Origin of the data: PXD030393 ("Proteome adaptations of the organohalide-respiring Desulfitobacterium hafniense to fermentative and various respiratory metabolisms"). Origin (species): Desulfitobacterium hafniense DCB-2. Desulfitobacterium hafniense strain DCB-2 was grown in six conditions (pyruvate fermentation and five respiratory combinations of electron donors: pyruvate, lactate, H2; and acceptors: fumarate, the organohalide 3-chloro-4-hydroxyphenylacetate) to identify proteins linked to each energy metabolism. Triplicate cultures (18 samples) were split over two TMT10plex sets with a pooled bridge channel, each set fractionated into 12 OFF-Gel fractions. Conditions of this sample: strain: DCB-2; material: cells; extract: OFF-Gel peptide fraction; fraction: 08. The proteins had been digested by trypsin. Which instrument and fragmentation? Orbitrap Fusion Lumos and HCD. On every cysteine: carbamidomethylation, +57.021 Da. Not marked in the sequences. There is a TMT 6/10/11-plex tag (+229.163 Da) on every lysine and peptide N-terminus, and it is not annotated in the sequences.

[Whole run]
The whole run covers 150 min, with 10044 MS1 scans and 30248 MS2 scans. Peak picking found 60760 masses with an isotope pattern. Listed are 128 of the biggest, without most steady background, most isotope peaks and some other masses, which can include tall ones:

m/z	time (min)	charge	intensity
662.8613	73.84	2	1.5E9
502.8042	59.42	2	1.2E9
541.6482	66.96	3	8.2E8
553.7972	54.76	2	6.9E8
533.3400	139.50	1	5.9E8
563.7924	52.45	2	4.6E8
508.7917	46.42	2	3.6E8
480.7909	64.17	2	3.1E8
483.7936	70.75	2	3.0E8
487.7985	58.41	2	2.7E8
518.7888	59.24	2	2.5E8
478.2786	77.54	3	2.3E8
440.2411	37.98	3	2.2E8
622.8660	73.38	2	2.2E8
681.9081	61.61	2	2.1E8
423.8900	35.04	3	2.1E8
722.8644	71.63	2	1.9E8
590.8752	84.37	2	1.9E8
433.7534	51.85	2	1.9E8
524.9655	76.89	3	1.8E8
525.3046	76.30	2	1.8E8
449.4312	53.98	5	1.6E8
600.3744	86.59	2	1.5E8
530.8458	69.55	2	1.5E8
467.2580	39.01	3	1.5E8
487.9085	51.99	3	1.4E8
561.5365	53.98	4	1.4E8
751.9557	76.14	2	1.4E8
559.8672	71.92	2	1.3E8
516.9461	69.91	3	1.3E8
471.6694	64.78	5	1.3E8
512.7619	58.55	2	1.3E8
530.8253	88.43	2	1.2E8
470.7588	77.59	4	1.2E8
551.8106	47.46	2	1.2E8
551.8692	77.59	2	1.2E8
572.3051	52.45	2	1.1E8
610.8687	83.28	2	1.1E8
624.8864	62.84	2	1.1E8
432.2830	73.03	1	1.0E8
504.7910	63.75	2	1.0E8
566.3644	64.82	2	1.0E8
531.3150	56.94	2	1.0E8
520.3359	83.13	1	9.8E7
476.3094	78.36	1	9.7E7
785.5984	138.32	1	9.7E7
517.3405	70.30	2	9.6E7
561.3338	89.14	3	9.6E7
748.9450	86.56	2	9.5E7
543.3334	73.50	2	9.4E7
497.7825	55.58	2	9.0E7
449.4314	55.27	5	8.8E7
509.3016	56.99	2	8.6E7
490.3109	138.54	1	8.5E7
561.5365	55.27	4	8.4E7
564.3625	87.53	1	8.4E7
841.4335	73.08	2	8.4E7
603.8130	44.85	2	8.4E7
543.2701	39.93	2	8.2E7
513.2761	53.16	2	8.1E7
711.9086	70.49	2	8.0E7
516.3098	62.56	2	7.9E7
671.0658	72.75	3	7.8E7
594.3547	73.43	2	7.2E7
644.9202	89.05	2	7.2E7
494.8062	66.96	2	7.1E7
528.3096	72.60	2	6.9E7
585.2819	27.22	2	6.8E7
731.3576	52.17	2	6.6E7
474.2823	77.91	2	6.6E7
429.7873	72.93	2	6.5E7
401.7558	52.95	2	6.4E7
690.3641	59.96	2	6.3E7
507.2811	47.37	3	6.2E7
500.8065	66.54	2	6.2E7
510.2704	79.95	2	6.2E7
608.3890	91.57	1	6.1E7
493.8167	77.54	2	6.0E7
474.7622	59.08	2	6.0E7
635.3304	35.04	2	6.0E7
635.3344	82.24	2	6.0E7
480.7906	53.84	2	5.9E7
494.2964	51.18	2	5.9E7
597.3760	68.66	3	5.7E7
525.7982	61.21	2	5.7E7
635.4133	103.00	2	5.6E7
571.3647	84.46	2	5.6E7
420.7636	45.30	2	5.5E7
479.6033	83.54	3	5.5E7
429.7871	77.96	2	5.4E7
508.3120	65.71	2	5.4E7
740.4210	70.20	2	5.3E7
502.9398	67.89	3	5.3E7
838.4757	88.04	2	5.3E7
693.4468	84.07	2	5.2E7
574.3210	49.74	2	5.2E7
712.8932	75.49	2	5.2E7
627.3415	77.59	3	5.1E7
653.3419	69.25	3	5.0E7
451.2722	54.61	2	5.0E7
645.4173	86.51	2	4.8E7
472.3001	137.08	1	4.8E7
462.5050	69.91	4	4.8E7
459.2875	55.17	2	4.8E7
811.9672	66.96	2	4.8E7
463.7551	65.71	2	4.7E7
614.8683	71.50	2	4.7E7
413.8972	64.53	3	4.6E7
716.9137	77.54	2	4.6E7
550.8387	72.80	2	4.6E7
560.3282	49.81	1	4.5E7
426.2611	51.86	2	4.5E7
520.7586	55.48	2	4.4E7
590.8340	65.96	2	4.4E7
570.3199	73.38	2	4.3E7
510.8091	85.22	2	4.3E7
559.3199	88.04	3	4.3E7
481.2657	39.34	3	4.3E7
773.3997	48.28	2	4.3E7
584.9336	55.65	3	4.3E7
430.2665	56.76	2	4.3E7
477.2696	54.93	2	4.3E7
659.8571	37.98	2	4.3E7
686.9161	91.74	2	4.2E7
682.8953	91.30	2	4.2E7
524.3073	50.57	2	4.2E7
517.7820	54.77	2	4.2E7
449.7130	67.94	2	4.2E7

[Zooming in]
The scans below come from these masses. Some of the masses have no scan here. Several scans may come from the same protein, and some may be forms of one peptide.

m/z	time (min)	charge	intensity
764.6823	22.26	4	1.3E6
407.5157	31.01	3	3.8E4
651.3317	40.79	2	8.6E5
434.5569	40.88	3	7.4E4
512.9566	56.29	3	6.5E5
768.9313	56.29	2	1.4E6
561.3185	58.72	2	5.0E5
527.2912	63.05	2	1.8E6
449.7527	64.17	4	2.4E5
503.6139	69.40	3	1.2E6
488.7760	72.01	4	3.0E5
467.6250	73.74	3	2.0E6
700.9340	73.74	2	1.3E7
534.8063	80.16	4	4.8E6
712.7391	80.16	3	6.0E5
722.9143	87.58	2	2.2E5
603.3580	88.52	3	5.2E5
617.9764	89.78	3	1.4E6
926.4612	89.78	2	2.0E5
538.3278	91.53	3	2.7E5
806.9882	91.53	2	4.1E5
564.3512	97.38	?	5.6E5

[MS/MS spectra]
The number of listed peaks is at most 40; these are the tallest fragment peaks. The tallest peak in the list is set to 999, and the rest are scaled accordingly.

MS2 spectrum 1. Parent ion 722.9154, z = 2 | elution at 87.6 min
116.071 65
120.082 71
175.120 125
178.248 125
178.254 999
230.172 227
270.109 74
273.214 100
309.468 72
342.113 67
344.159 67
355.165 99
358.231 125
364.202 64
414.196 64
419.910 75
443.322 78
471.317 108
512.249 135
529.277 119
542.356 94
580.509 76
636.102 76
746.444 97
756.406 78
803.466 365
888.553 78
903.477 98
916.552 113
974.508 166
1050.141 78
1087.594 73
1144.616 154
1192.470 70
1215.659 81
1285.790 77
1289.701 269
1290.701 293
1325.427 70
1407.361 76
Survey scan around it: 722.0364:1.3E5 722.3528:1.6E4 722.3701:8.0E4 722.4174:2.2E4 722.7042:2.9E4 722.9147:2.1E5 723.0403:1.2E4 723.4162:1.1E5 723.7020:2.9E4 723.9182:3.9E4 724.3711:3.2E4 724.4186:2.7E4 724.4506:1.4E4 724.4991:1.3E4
Explained peaks: 175.120 = y1 | 529.277 = y5 | 756.406 = y8 | 903.477 = y9 | 974.508 = y10 | 1087.594 = y11 | 1144.616 = y12 | 358.231 = b2 | 471.317 = b3 | 542.356 = b4 | 746.444 = b6 | 803.466 = b7 | 916.552 = b8 | 344.159 = y3-NH3 | 512.249 = y5-NH3 | 273.214 = a1 | 443.322 = a3 | 888.553 = a8 | 355.165 = internal PAGQ[Deamidated] | 120.082 = imm(F) | 230.172 = cleaved tag
Top candidate: AGLAFGGIPAGQ[Deamidated]R, good, 95%

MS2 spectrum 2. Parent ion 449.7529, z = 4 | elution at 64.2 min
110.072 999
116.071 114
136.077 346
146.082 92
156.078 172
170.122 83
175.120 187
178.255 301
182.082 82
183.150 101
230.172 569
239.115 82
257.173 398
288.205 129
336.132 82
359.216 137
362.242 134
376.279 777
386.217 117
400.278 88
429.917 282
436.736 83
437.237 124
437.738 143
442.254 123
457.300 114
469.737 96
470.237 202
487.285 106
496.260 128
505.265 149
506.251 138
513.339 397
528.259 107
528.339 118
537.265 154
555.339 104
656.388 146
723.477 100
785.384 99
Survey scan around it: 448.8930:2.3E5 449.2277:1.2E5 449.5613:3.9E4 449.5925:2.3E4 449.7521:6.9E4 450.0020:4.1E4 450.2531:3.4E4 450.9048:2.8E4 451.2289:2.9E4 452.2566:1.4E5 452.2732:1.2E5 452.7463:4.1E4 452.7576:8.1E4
Explained peaks: 376.279 = y1 | 513.339 = y2 | 257.173 = y2++ | 723.477 = y4 | 362.242 = y4++ | 359.216 = b1 | 506.251 = b2 | 537.265 = b7++ | 442.254 = b2-CH4SO | 555.339 = b3-CH4SO | 656.388 = b4-CH4SO | 528.259 = b7-H2O++ | 239.115 = internal TH | 110.072 = imm(H) | 230.172 = cleaved tag
Top candidate: EM[Oxidation]LTHTDPLHK, firm, 99%

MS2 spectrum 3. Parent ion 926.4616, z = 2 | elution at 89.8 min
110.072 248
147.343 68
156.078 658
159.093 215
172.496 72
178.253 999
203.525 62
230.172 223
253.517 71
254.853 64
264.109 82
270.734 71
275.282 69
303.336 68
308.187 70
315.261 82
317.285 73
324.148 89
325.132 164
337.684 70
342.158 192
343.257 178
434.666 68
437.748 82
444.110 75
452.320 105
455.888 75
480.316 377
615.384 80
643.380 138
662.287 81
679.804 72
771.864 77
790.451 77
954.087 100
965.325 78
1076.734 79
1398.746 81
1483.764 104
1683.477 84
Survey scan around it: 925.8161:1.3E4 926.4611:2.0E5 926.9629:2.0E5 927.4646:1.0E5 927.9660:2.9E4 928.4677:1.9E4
Explained peaks: 156.078 = y1 | 342.158 = y2 | 343.257 = b1 | 480.316 = b2 | 643.380 = b3 | 790.451 = b4 | 324.148 = y2-H2O | 315.261 = a1 | 452.320 = a2 | 615.384 = a3 | 110.072 = imm(H) | 159.093 = imm(W) | 230.172 = cleaved tag
Top candidate: IHYFTNYGEGVWH, firm, 99%

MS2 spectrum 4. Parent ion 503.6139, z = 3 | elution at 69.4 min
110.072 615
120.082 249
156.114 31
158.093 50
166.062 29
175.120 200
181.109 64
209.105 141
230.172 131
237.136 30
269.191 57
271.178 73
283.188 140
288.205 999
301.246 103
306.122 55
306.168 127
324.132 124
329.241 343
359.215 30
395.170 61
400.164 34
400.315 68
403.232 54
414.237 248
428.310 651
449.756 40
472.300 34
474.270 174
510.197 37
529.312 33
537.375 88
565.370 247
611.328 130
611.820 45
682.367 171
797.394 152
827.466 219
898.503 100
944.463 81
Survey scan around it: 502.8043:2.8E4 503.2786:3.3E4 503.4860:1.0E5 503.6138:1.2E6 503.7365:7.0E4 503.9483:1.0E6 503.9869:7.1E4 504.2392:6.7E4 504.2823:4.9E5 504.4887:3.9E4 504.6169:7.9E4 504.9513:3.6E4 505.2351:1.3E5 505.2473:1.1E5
Explained peaks: 175.120 = y1 | 288.205 = y2 | 403.232 = y3 | 474.270 = y4 | 611.328 = y5 | 306.168 = y5++ | 682.367 = y6 | 797.394 = y7 | 944.463 = y8 | 329.241 = b1 | 428.310 = b2 | 565.370 = b3 | 283.188 = b3++ | 827.466 = b5 | 414.237 = b5++ | 898.503 = b6 | 449.756 = b6++ | 158.093 = y1-NH3 | 271.178 = y2-NH3 | 301.246 = a1 | 400.315 = a2 | 537.375 = a3 | 181.109 = internal AH-CO | 209.105 = internal AH | 237.136 = internal VH | 324.132 = internal DAH | 395.170 = internal DAHA | 400.164 = internal HFD | 110.072 = imm(H) | 120.082 = imm(F) | 230.172 = cleaved tag
Top candidate: VVHFDAHADLR, firm, 99%

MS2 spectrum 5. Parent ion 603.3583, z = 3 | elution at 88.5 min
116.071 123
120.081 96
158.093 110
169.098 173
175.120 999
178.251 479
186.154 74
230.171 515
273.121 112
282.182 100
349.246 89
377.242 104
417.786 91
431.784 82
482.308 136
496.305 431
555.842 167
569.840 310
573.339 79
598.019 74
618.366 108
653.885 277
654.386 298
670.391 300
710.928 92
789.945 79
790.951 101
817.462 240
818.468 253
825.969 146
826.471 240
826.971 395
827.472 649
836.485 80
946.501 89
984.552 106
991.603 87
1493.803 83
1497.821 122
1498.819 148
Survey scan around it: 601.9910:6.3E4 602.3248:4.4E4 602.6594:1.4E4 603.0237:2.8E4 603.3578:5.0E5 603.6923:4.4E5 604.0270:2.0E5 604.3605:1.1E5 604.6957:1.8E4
Explained peaks: 175.120 = y1 | 573.339 = y5 | 670.391 = y6 | 817.462 = y7 | 946.501 = y8 | 377.242 = b1 | 431.784 = b3++ | 991.603 = b4 | 496.305 = b4++ | 569.840 = b5++ | 618.366 = b6++ | 653.885 = b7++ | 158.093 = y1-NH3 | 273.121 = y2-NH3 | 349.246 = a1 | 169.098 = internal PA | 282.182 = internal PAI | 120.081 = imm(F) | 230.171 = cleaved tag | 654.386 = b7++ iso1 | 818.468 = y7 iso1
Top candidate: FKQEFPAIVDR, firm, 99%

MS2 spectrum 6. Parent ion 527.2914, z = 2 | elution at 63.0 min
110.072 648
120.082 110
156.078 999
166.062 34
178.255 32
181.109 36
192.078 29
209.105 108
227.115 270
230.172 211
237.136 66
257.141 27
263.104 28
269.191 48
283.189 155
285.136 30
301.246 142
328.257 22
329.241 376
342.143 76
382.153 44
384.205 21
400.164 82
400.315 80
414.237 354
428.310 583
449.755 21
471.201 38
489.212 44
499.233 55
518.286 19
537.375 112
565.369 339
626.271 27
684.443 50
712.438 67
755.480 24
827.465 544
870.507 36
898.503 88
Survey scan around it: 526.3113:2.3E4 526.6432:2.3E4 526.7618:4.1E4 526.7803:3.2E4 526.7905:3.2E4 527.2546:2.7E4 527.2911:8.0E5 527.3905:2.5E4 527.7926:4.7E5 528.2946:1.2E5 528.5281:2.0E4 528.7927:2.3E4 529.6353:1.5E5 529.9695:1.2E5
Relative to scan 4, the neutral mass is about 455.25 Da lighter. The peaks in common include that scan's b1, b2, b3, b5, b5++, b6 and b6++. Moved by the same mass: scan 4's y5 to 156.078 (y1 here), y6 to 227.115 (y2 here), y7 to 342.143 (y3 here), y8 to 489.212 (y4 here).
Explained peaks: 156.078 = y1 | 227.115 = y2 | 342.143 = y3 | 489.212 = y4 | 626.271 = y5 | 329.241 = b1 | 428.310 = b2 | 565.369 = b3 | 712.438 = b4 | 827.465 = b5 | 414.237 = b5++ | 898.503 = b6 | 449.755 = b6++ | 209.105 = y2-H2O | 471.201 = y4-H2O | 301.246 = a1 | 400.315 = a2 | 537.375 = a3 | 684.443 = a4 | 870.507 = a6 | 518.286 = p-H2O++ | 237.136 = internal VH | 257.141 = internal HF-CO | 263.104 = internal FD | 285.136 = internal HF | 384.205 = internal VHF | 400.164 = internal HFD | 499.233 = internal VHFD | 110.072 = imm(H) | 120.082 = imm(F) | 230.172 = cleaved tag
Top candidate: VVHFDAH, firm, 99%

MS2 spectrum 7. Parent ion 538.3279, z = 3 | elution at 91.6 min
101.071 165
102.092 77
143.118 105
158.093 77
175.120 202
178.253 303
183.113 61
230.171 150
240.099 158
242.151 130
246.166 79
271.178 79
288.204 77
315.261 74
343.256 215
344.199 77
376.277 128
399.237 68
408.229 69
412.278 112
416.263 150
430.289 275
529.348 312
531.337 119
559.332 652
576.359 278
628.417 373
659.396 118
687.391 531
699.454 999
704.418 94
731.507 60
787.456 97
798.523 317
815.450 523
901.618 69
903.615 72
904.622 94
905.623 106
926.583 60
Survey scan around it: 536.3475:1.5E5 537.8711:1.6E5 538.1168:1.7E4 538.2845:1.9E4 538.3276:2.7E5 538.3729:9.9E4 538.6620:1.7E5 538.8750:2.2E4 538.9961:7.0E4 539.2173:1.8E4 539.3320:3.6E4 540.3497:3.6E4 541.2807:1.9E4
Explained peaks: 175.120 = y1 | 288.204 = y2 | 416.263 = y3 | 529.348 = y4 | 628.417 = y5 | 699.454 = y6 | 798.523 = y7 | 926.583 = y8 | 343.256 = b1 | 430.289 = b2 | 559.332 = b3 | 687.391 = b4 | 815.450 = b5 | 158.093 = y1-NH3 | 271.178 = y2-NH3 | 399.237 = y3-NH3 | 412.278 = b2-H2O | 315.261 = a1 | 531.337 = a3 | 659.396 = a4 | 787.456 = a5 | 242.151 = internal IQ | 101.071 = imm(Q) | 230.171 = cleaved tag
Top candidate: LSEQQVAVIQLR, firm, 99%

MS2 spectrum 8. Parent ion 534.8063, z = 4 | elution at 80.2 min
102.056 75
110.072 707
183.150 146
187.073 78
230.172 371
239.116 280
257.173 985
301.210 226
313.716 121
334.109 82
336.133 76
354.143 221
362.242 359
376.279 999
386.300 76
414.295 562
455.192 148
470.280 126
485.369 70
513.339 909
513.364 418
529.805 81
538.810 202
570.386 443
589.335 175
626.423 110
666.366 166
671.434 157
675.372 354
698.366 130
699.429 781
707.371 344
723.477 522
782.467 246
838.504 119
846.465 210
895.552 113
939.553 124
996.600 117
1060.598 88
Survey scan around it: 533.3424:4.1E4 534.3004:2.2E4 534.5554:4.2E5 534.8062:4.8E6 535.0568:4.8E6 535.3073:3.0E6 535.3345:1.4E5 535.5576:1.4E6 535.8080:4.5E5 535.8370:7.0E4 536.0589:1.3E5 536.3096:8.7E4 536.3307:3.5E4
Compared with scan 2, this peptide measures about 340.21 Da heavier. Shared peaks include that scan's y1, y2, y2++, y4 and y4++. Moved by the same mass, divided by the ion's charge: scan 2's b1 to 699.429 (b5 here), b2 to 846.465 (b6 here), b7++ to 707.371 (b11++ here).
Explained peaks: 376.279 = y1 | 513.339 = y2 | 257.173 = y2++ | 626.423 = y3 | 313.716 = y3++ | 723.477 = y4 | 362.242 = y4++ | 838.504 = y5 | 939.553 = y6 | 470.280 = y6++ | 538.810 = y7++ | 589.335 = y8++ | 301.210 = b1 | 414.295 = b2 | 513.364 = b3 | 570.386 = b4 | 699.429 = b5 | 846.465 = b6 | 1060.598 = b8 | 707.371 = b11++ | 529.805 = y7-H2O++ | 782.467 = b6-CH4SO | 895.552 = b7-CH4SO | 996.600 = b8-CH4SO | 698.366 = b11-H2O++ | 386.300 = a2 | 485.369 = a3 | 671.434 = a5 | 187.073 = internal GE | 239.116 = internal TH | 334.109 = internal GEM[Oxidation] | 336.133 = internal HTD-H2O | 354.143 = internal HTD | 455.192 = internal THTD | 102.056 = imm(E) | 110.072 = imm(H) | 230.172 = cleaved tag
Top candidate: ALVGEM[Oxidation]LTHTDPLHK, firm, 99%

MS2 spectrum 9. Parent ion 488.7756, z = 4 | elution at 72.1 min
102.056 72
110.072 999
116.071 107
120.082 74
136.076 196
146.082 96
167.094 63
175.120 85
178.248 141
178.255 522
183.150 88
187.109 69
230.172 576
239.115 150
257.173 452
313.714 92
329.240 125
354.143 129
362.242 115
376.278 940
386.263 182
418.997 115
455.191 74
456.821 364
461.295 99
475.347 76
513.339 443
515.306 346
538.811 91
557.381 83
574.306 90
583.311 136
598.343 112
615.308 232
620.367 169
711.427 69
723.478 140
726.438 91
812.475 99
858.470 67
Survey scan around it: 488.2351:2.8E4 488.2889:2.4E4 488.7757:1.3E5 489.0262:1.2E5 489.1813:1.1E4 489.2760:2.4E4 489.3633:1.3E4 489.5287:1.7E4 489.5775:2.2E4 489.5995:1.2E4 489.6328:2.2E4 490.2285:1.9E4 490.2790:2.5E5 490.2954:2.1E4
Relative to scan 2, the neutral mass is about 156.09 Da heavier. Recurring here: that scan's y1, y2, y2++, y4 and y4++. Moved by the same mass, divided by the ion's charge: scan 2's b1 to 515.306 (b3 here), b7++ to 615.308 (b9++ here).
Explained peaks: 376.278 = y1 | 513.339 = y2 | 257.173 = y2++ | 313.714 = y3++ | 723.478 = y4 | 362.242 = y4++ | 538.811 = y7++ | 329.240 = b1 | 386.263 = b2 | 515.306 = b3 | 615.308 = b9++ | 598.343 = b4-CH4SO | 711.427 = b5-CH4SO | 812.475 = b6-CH4SO | 858.470 = b6-H2O | 239.115 = internal TH | 354.143 = internal HTD | 455.191 = internal THTD | 102.056 = imm(E) | 110.072 = imm(H) | 230.172 = cleaved tag
Top candidate: VGEM[Oxidation]LTHTDPLHK, firm, 99%

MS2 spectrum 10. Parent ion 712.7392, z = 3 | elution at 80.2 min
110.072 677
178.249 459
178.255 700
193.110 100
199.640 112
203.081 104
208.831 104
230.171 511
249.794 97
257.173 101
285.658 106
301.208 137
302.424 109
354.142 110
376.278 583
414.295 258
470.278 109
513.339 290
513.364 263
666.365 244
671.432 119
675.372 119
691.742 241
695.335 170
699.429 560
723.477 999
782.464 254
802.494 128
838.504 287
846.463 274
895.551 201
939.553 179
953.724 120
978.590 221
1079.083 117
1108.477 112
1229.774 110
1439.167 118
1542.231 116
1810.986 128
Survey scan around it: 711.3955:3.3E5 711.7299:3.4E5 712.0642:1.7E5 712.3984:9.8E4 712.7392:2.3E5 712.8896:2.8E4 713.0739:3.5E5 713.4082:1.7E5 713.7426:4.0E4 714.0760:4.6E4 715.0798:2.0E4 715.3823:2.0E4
The same neutral mass as scan 8, at another charge and at about the same time. Recurring here: that scan's b6, y1, y2, y2++, y4, y5, y6 and y6++.
Explained peaks: 376.278 = y1 | 513.339 = y2 | 257.173 = y2++ | 723.477 = y4 | 838.504 = y5 | 939.553 = y6 | 470.278 = y6++ | 301.208 = b1 | 414.295 = b2 | 513.364 = b3 | 699.429 = b5 | 846.463 = b6 | 782.464 = b6-CH4SO | 895.551 = b7-CH4SO | 671.432 = a5 | 354.142 = internal HTD | 110.072 = imm(H) | 230.171 = cleaved tag
Top candidate: ALVGEM[Oxidation]LTHTDPLHK, firm, 99%

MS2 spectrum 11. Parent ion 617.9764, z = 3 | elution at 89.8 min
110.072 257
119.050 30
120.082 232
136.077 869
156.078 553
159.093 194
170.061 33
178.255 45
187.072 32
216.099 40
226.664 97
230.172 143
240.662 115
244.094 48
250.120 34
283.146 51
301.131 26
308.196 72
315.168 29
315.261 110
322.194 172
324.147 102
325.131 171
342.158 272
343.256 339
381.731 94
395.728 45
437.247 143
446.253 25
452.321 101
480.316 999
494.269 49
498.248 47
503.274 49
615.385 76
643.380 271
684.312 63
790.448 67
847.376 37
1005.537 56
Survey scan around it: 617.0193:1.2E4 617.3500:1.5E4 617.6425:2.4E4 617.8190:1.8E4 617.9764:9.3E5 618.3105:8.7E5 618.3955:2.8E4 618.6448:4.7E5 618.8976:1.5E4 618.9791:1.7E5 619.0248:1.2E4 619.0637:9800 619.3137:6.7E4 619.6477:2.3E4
The same neutral mass as scan 3, in a different charge state and at about the same time. Shared peaks include that scan's b1, b2, b3, b4, y1 and y2.
Explained peaks: 156.078 = y1 | 342.158 = y2 | 498.248 = y4 | 684.312 = y6 | 847.376 = y7 | 343.256 = b1 | 480.316 = b2 | 240.662 = b2++ | 643.380 = b3 | 322.194 = b3++ | 790.448 = b4 | 395.728 = b4++ | 446.253 = b5++ | 1005.537 = b6 | 503.274 = b6++ | 324.147 = y2-H2O | 437.247 = b5-H2O++ | 494.269 = b6-H2O++ | 315.261 = a1 | 452.321 = a2 | 615.385 = a3 | 187.072 = internal GE | 216.099 = internal TN | 244.094 = internal GEG | 301.131 = internal HY | 110.072 = imm(H) | 120.082 = imm(F) | 136.077 = imm(Y) | 159.093 = imm(W) | 230.172 = cleaved tag
Top candidate: IHYFTNYGEGVWH, firm, 99%

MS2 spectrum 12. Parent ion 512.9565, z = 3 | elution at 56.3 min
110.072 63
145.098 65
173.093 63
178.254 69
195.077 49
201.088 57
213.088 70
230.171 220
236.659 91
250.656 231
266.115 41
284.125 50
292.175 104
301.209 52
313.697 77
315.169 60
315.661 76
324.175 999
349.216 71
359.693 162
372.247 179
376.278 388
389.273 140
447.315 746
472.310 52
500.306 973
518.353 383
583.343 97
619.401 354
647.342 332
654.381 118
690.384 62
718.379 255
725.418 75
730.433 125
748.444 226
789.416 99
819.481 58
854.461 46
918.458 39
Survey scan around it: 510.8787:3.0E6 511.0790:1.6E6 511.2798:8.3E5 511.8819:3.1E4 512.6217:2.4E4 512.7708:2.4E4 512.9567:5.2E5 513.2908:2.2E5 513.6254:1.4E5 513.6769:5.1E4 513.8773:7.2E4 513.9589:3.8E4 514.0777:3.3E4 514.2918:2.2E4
Explained peaks: 376.278 = y1 | 447.315 = y2 | 518.353 = y3 | 619.401 = y4 | 748.444 = y5 | 819.481 = y6 | 301.209 = b1 | 372.247 = b2 | 500.306 = b3 | 647.342 = b4 | 718.379 = b5 | 789.416 = b6 | 918.458 = b7 | 730.433 = y5-H2O | 583.343 = b4-CH4SO | 654.381 = b5-CH4SO | 725.418 = b6-CH4SO | 854.461 = b7-CH4SO | 472.310 = a3 | 690.384 = a5 | 145.098 = internal TA-CO | 173.093 = internal TA | 201.088 = internal AE | 230.171 = cleaved tag
Top candidate: AAQM[Oxidation]AAETAAK, firm, 99%

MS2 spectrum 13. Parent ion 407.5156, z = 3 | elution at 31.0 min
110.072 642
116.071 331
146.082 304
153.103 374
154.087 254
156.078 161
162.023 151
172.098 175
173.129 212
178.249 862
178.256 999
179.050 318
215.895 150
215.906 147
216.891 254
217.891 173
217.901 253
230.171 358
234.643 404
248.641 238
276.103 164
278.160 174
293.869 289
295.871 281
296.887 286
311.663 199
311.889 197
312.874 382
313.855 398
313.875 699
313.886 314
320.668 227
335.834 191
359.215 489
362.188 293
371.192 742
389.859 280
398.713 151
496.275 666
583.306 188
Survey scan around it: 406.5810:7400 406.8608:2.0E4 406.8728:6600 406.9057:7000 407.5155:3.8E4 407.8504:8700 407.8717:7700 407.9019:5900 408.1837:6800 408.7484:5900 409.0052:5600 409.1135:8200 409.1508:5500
Explained peaks: 359.215 = b1 | 496.275 = b2 | 248.641 = b2++ | 583.306 = b3 | 320.668 = b4++ | 311.663 = b4-H2O++ | 110.072 = imm(H) | 230.171 = cleaved tag
Top candidate: EHSGM[Oxidation]TPCG, good, 90%

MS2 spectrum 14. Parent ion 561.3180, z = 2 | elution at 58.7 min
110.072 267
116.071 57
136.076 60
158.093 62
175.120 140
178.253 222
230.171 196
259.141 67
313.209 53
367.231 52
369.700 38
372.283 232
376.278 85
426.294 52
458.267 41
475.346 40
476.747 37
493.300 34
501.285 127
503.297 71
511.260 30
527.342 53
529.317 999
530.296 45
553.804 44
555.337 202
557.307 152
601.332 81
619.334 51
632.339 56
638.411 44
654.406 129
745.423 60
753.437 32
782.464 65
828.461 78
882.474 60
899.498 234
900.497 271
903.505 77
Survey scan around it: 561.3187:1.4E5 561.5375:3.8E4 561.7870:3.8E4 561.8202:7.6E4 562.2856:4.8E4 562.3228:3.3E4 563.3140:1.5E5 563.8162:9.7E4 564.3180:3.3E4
Explained peaks: 175.120 = y1 | 503.297 = y4 | 632.339 = y5 | 745.423 = y6 | 619.334 = b3 | 158.093 = y1-NH3 | 259.141 = y2-NH3 | 426.294 = b2-CH4SO | 555.337 = b3-CH4SO | 782.464 = b5-CH4SO | 529.317 = p-CH4SO++ | 230.171 = cleaved tag
Top candidate: M[Oxidation]IELNTR, fair, 80%

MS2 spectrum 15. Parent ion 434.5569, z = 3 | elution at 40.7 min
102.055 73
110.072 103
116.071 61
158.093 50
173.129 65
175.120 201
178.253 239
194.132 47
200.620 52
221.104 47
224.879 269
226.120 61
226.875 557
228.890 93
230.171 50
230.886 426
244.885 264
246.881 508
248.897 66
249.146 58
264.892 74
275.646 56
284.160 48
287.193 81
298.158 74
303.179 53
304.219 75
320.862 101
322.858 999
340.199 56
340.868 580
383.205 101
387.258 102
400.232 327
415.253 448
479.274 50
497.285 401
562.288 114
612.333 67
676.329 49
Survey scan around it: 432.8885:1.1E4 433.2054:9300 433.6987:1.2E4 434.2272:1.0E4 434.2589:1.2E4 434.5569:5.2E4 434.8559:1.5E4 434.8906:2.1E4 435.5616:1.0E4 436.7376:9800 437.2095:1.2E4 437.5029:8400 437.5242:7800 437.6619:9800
Explained peaks: 175.120 = y1 | 303.179 = y3 | 400.232 = y4 | 200.620 = y4++ | 497.285 = y5 | 249.146 = y5++ | 287.193 = b1 | 415.253 = b2 | 562.288 = b3 | 676.329 = b4 | 158.093 = y1-NH3 | 383.205 = y4-NH3 | 612.333 = b4-CH4SO | 387.258 = a2 | 226.120 = internal PGA | 102.055 = imm(E) | 230.171 = cleaved tag
Top candidate: GQM[Oxidation]NEPPGAR, firm, 99%

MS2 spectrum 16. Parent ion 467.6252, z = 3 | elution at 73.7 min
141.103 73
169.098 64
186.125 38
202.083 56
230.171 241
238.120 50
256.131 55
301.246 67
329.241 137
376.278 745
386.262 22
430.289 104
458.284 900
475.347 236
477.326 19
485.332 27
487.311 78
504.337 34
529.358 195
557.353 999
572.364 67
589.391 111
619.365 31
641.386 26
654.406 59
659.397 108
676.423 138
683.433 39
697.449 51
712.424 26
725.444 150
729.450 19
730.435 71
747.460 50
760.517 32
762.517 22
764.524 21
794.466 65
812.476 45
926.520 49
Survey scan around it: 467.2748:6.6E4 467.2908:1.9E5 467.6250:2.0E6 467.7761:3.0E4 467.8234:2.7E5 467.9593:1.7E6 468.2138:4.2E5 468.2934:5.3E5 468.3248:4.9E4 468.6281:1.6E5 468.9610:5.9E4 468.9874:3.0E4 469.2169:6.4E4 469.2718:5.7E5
Explained peaks: 376.278 = y1 | 475.347 = y2 | 589.391 = y3 | 676.423 = y4 | 747.460 = y5 | 329.241 = b1 | 458.284 = b2 | 557.353 = b3 | 654.406 = b4 | 725.444 = b5 | 812.476 = b6 | 926.520 = b7 | 572.364 = y3-NH3 | 659.397 = y4-NH3 | 729.450 = y5-H2O | 730.435 = y5-NH3 | 794.466 = b6-H2O | 301.246 = a1 | 430.289 = a2 | 529.358 = a3 | 697.449 = a5 | 141.103 = internal PA-CO | 169.098 = internal PA | 202.083 = internal SN | 238.120 = internal PAS-H2O | 256.131 = internal PAS | 230.171 = cleaved tag
Top candidate: VEVPASNVK, firm, 99%

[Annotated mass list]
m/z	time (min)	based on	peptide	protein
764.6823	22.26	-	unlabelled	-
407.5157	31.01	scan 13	EHSGM[Oxidation]TPCG	CO-methylating acetyl-CoA synthase (B8FXA2)
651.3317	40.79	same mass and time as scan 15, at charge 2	GQM[Oxidation]NEPPGAR	atpD
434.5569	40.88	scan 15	GQM[Oxidation]NEPPGAR	atpD
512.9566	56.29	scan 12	AAQM[Oxidation]AAETAAK	rpsK
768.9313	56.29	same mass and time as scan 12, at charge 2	AAQM[Oxidation]AAETAAK	rpsK
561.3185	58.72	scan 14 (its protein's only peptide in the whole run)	M[Oxidation]IELNTR (uncertain)	Molybdopterin oxidoreductase (B8FTE5), if the peptide is right (rests on one peptide)
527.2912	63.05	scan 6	VVHFDAH	Agmatinase (B8FZG3)
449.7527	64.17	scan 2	EM[Oxidation]LTHTDPLHK	ftsH
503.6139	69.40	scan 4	VVHFDAHADLR	Agmatinase (B8FZG3)
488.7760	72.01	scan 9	VGEM[Oxidation]LTHTDPLHK	ftsH
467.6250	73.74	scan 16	VEVPASNVK	rpsH
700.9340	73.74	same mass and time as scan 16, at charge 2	VEVPASNVK	rpsH
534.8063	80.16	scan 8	ALVGEM[Oxidation]LTHTDPLHK	ftsH
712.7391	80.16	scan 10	ALVGEM[Oxidation]LTHTDPLHK	ftsH
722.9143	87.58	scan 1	AGLAFGGIPAGQ[Deamidated]R	CO-methylating acetyl-CoA synthase (B8FXA2)
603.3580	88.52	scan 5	FKQEFPAIVDR	CO-methylating acetyl-CoA synthase (B8FXA2)
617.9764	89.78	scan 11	IHYFTNYGEGVWH	CO-methylating acetyl-CoA synthase (B8FXA2)
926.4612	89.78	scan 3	IHYFTNYGEGVWH	CO-methylating acetyl-CoA synthase (B8FXA2)
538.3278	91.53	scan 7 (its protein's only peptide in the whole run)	LSEQQVAVIQLR	RNA polymerase, sigma-24 subunit, ECF subfamily (B8FXE3) (rests on one peptide)
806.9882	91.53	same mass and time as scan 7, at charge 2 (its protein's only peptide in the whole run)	LSEQQVAVIQLR	RNA polymerase, sigma-24 subunit, ECF subfamily (B8FXE3) (rests on one peptide)
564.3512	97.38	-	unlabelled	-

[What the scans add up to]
- Scans 1, 3, 5, 11 and 13: 4 peptides of CO-methylating acetyl-CoA synthase (Dhaf_2797, B8FXA2). These scans cover residues 222-234, 404-416, 449-459 and 614-622 of its 726 residues.
- Scans 2, 8, 9 and 10: 3 peptides of ATP-dependent zinc metalloprotease FtsH (ftsH, B8FZD0). These scans cover residues 424-438 of its 657 residues.
- Scans 4 and 6: 2 peptides of Agmatinase (Dhaf_0178, B8FZG3). These scans cover residues 129-139 of its 285 residues.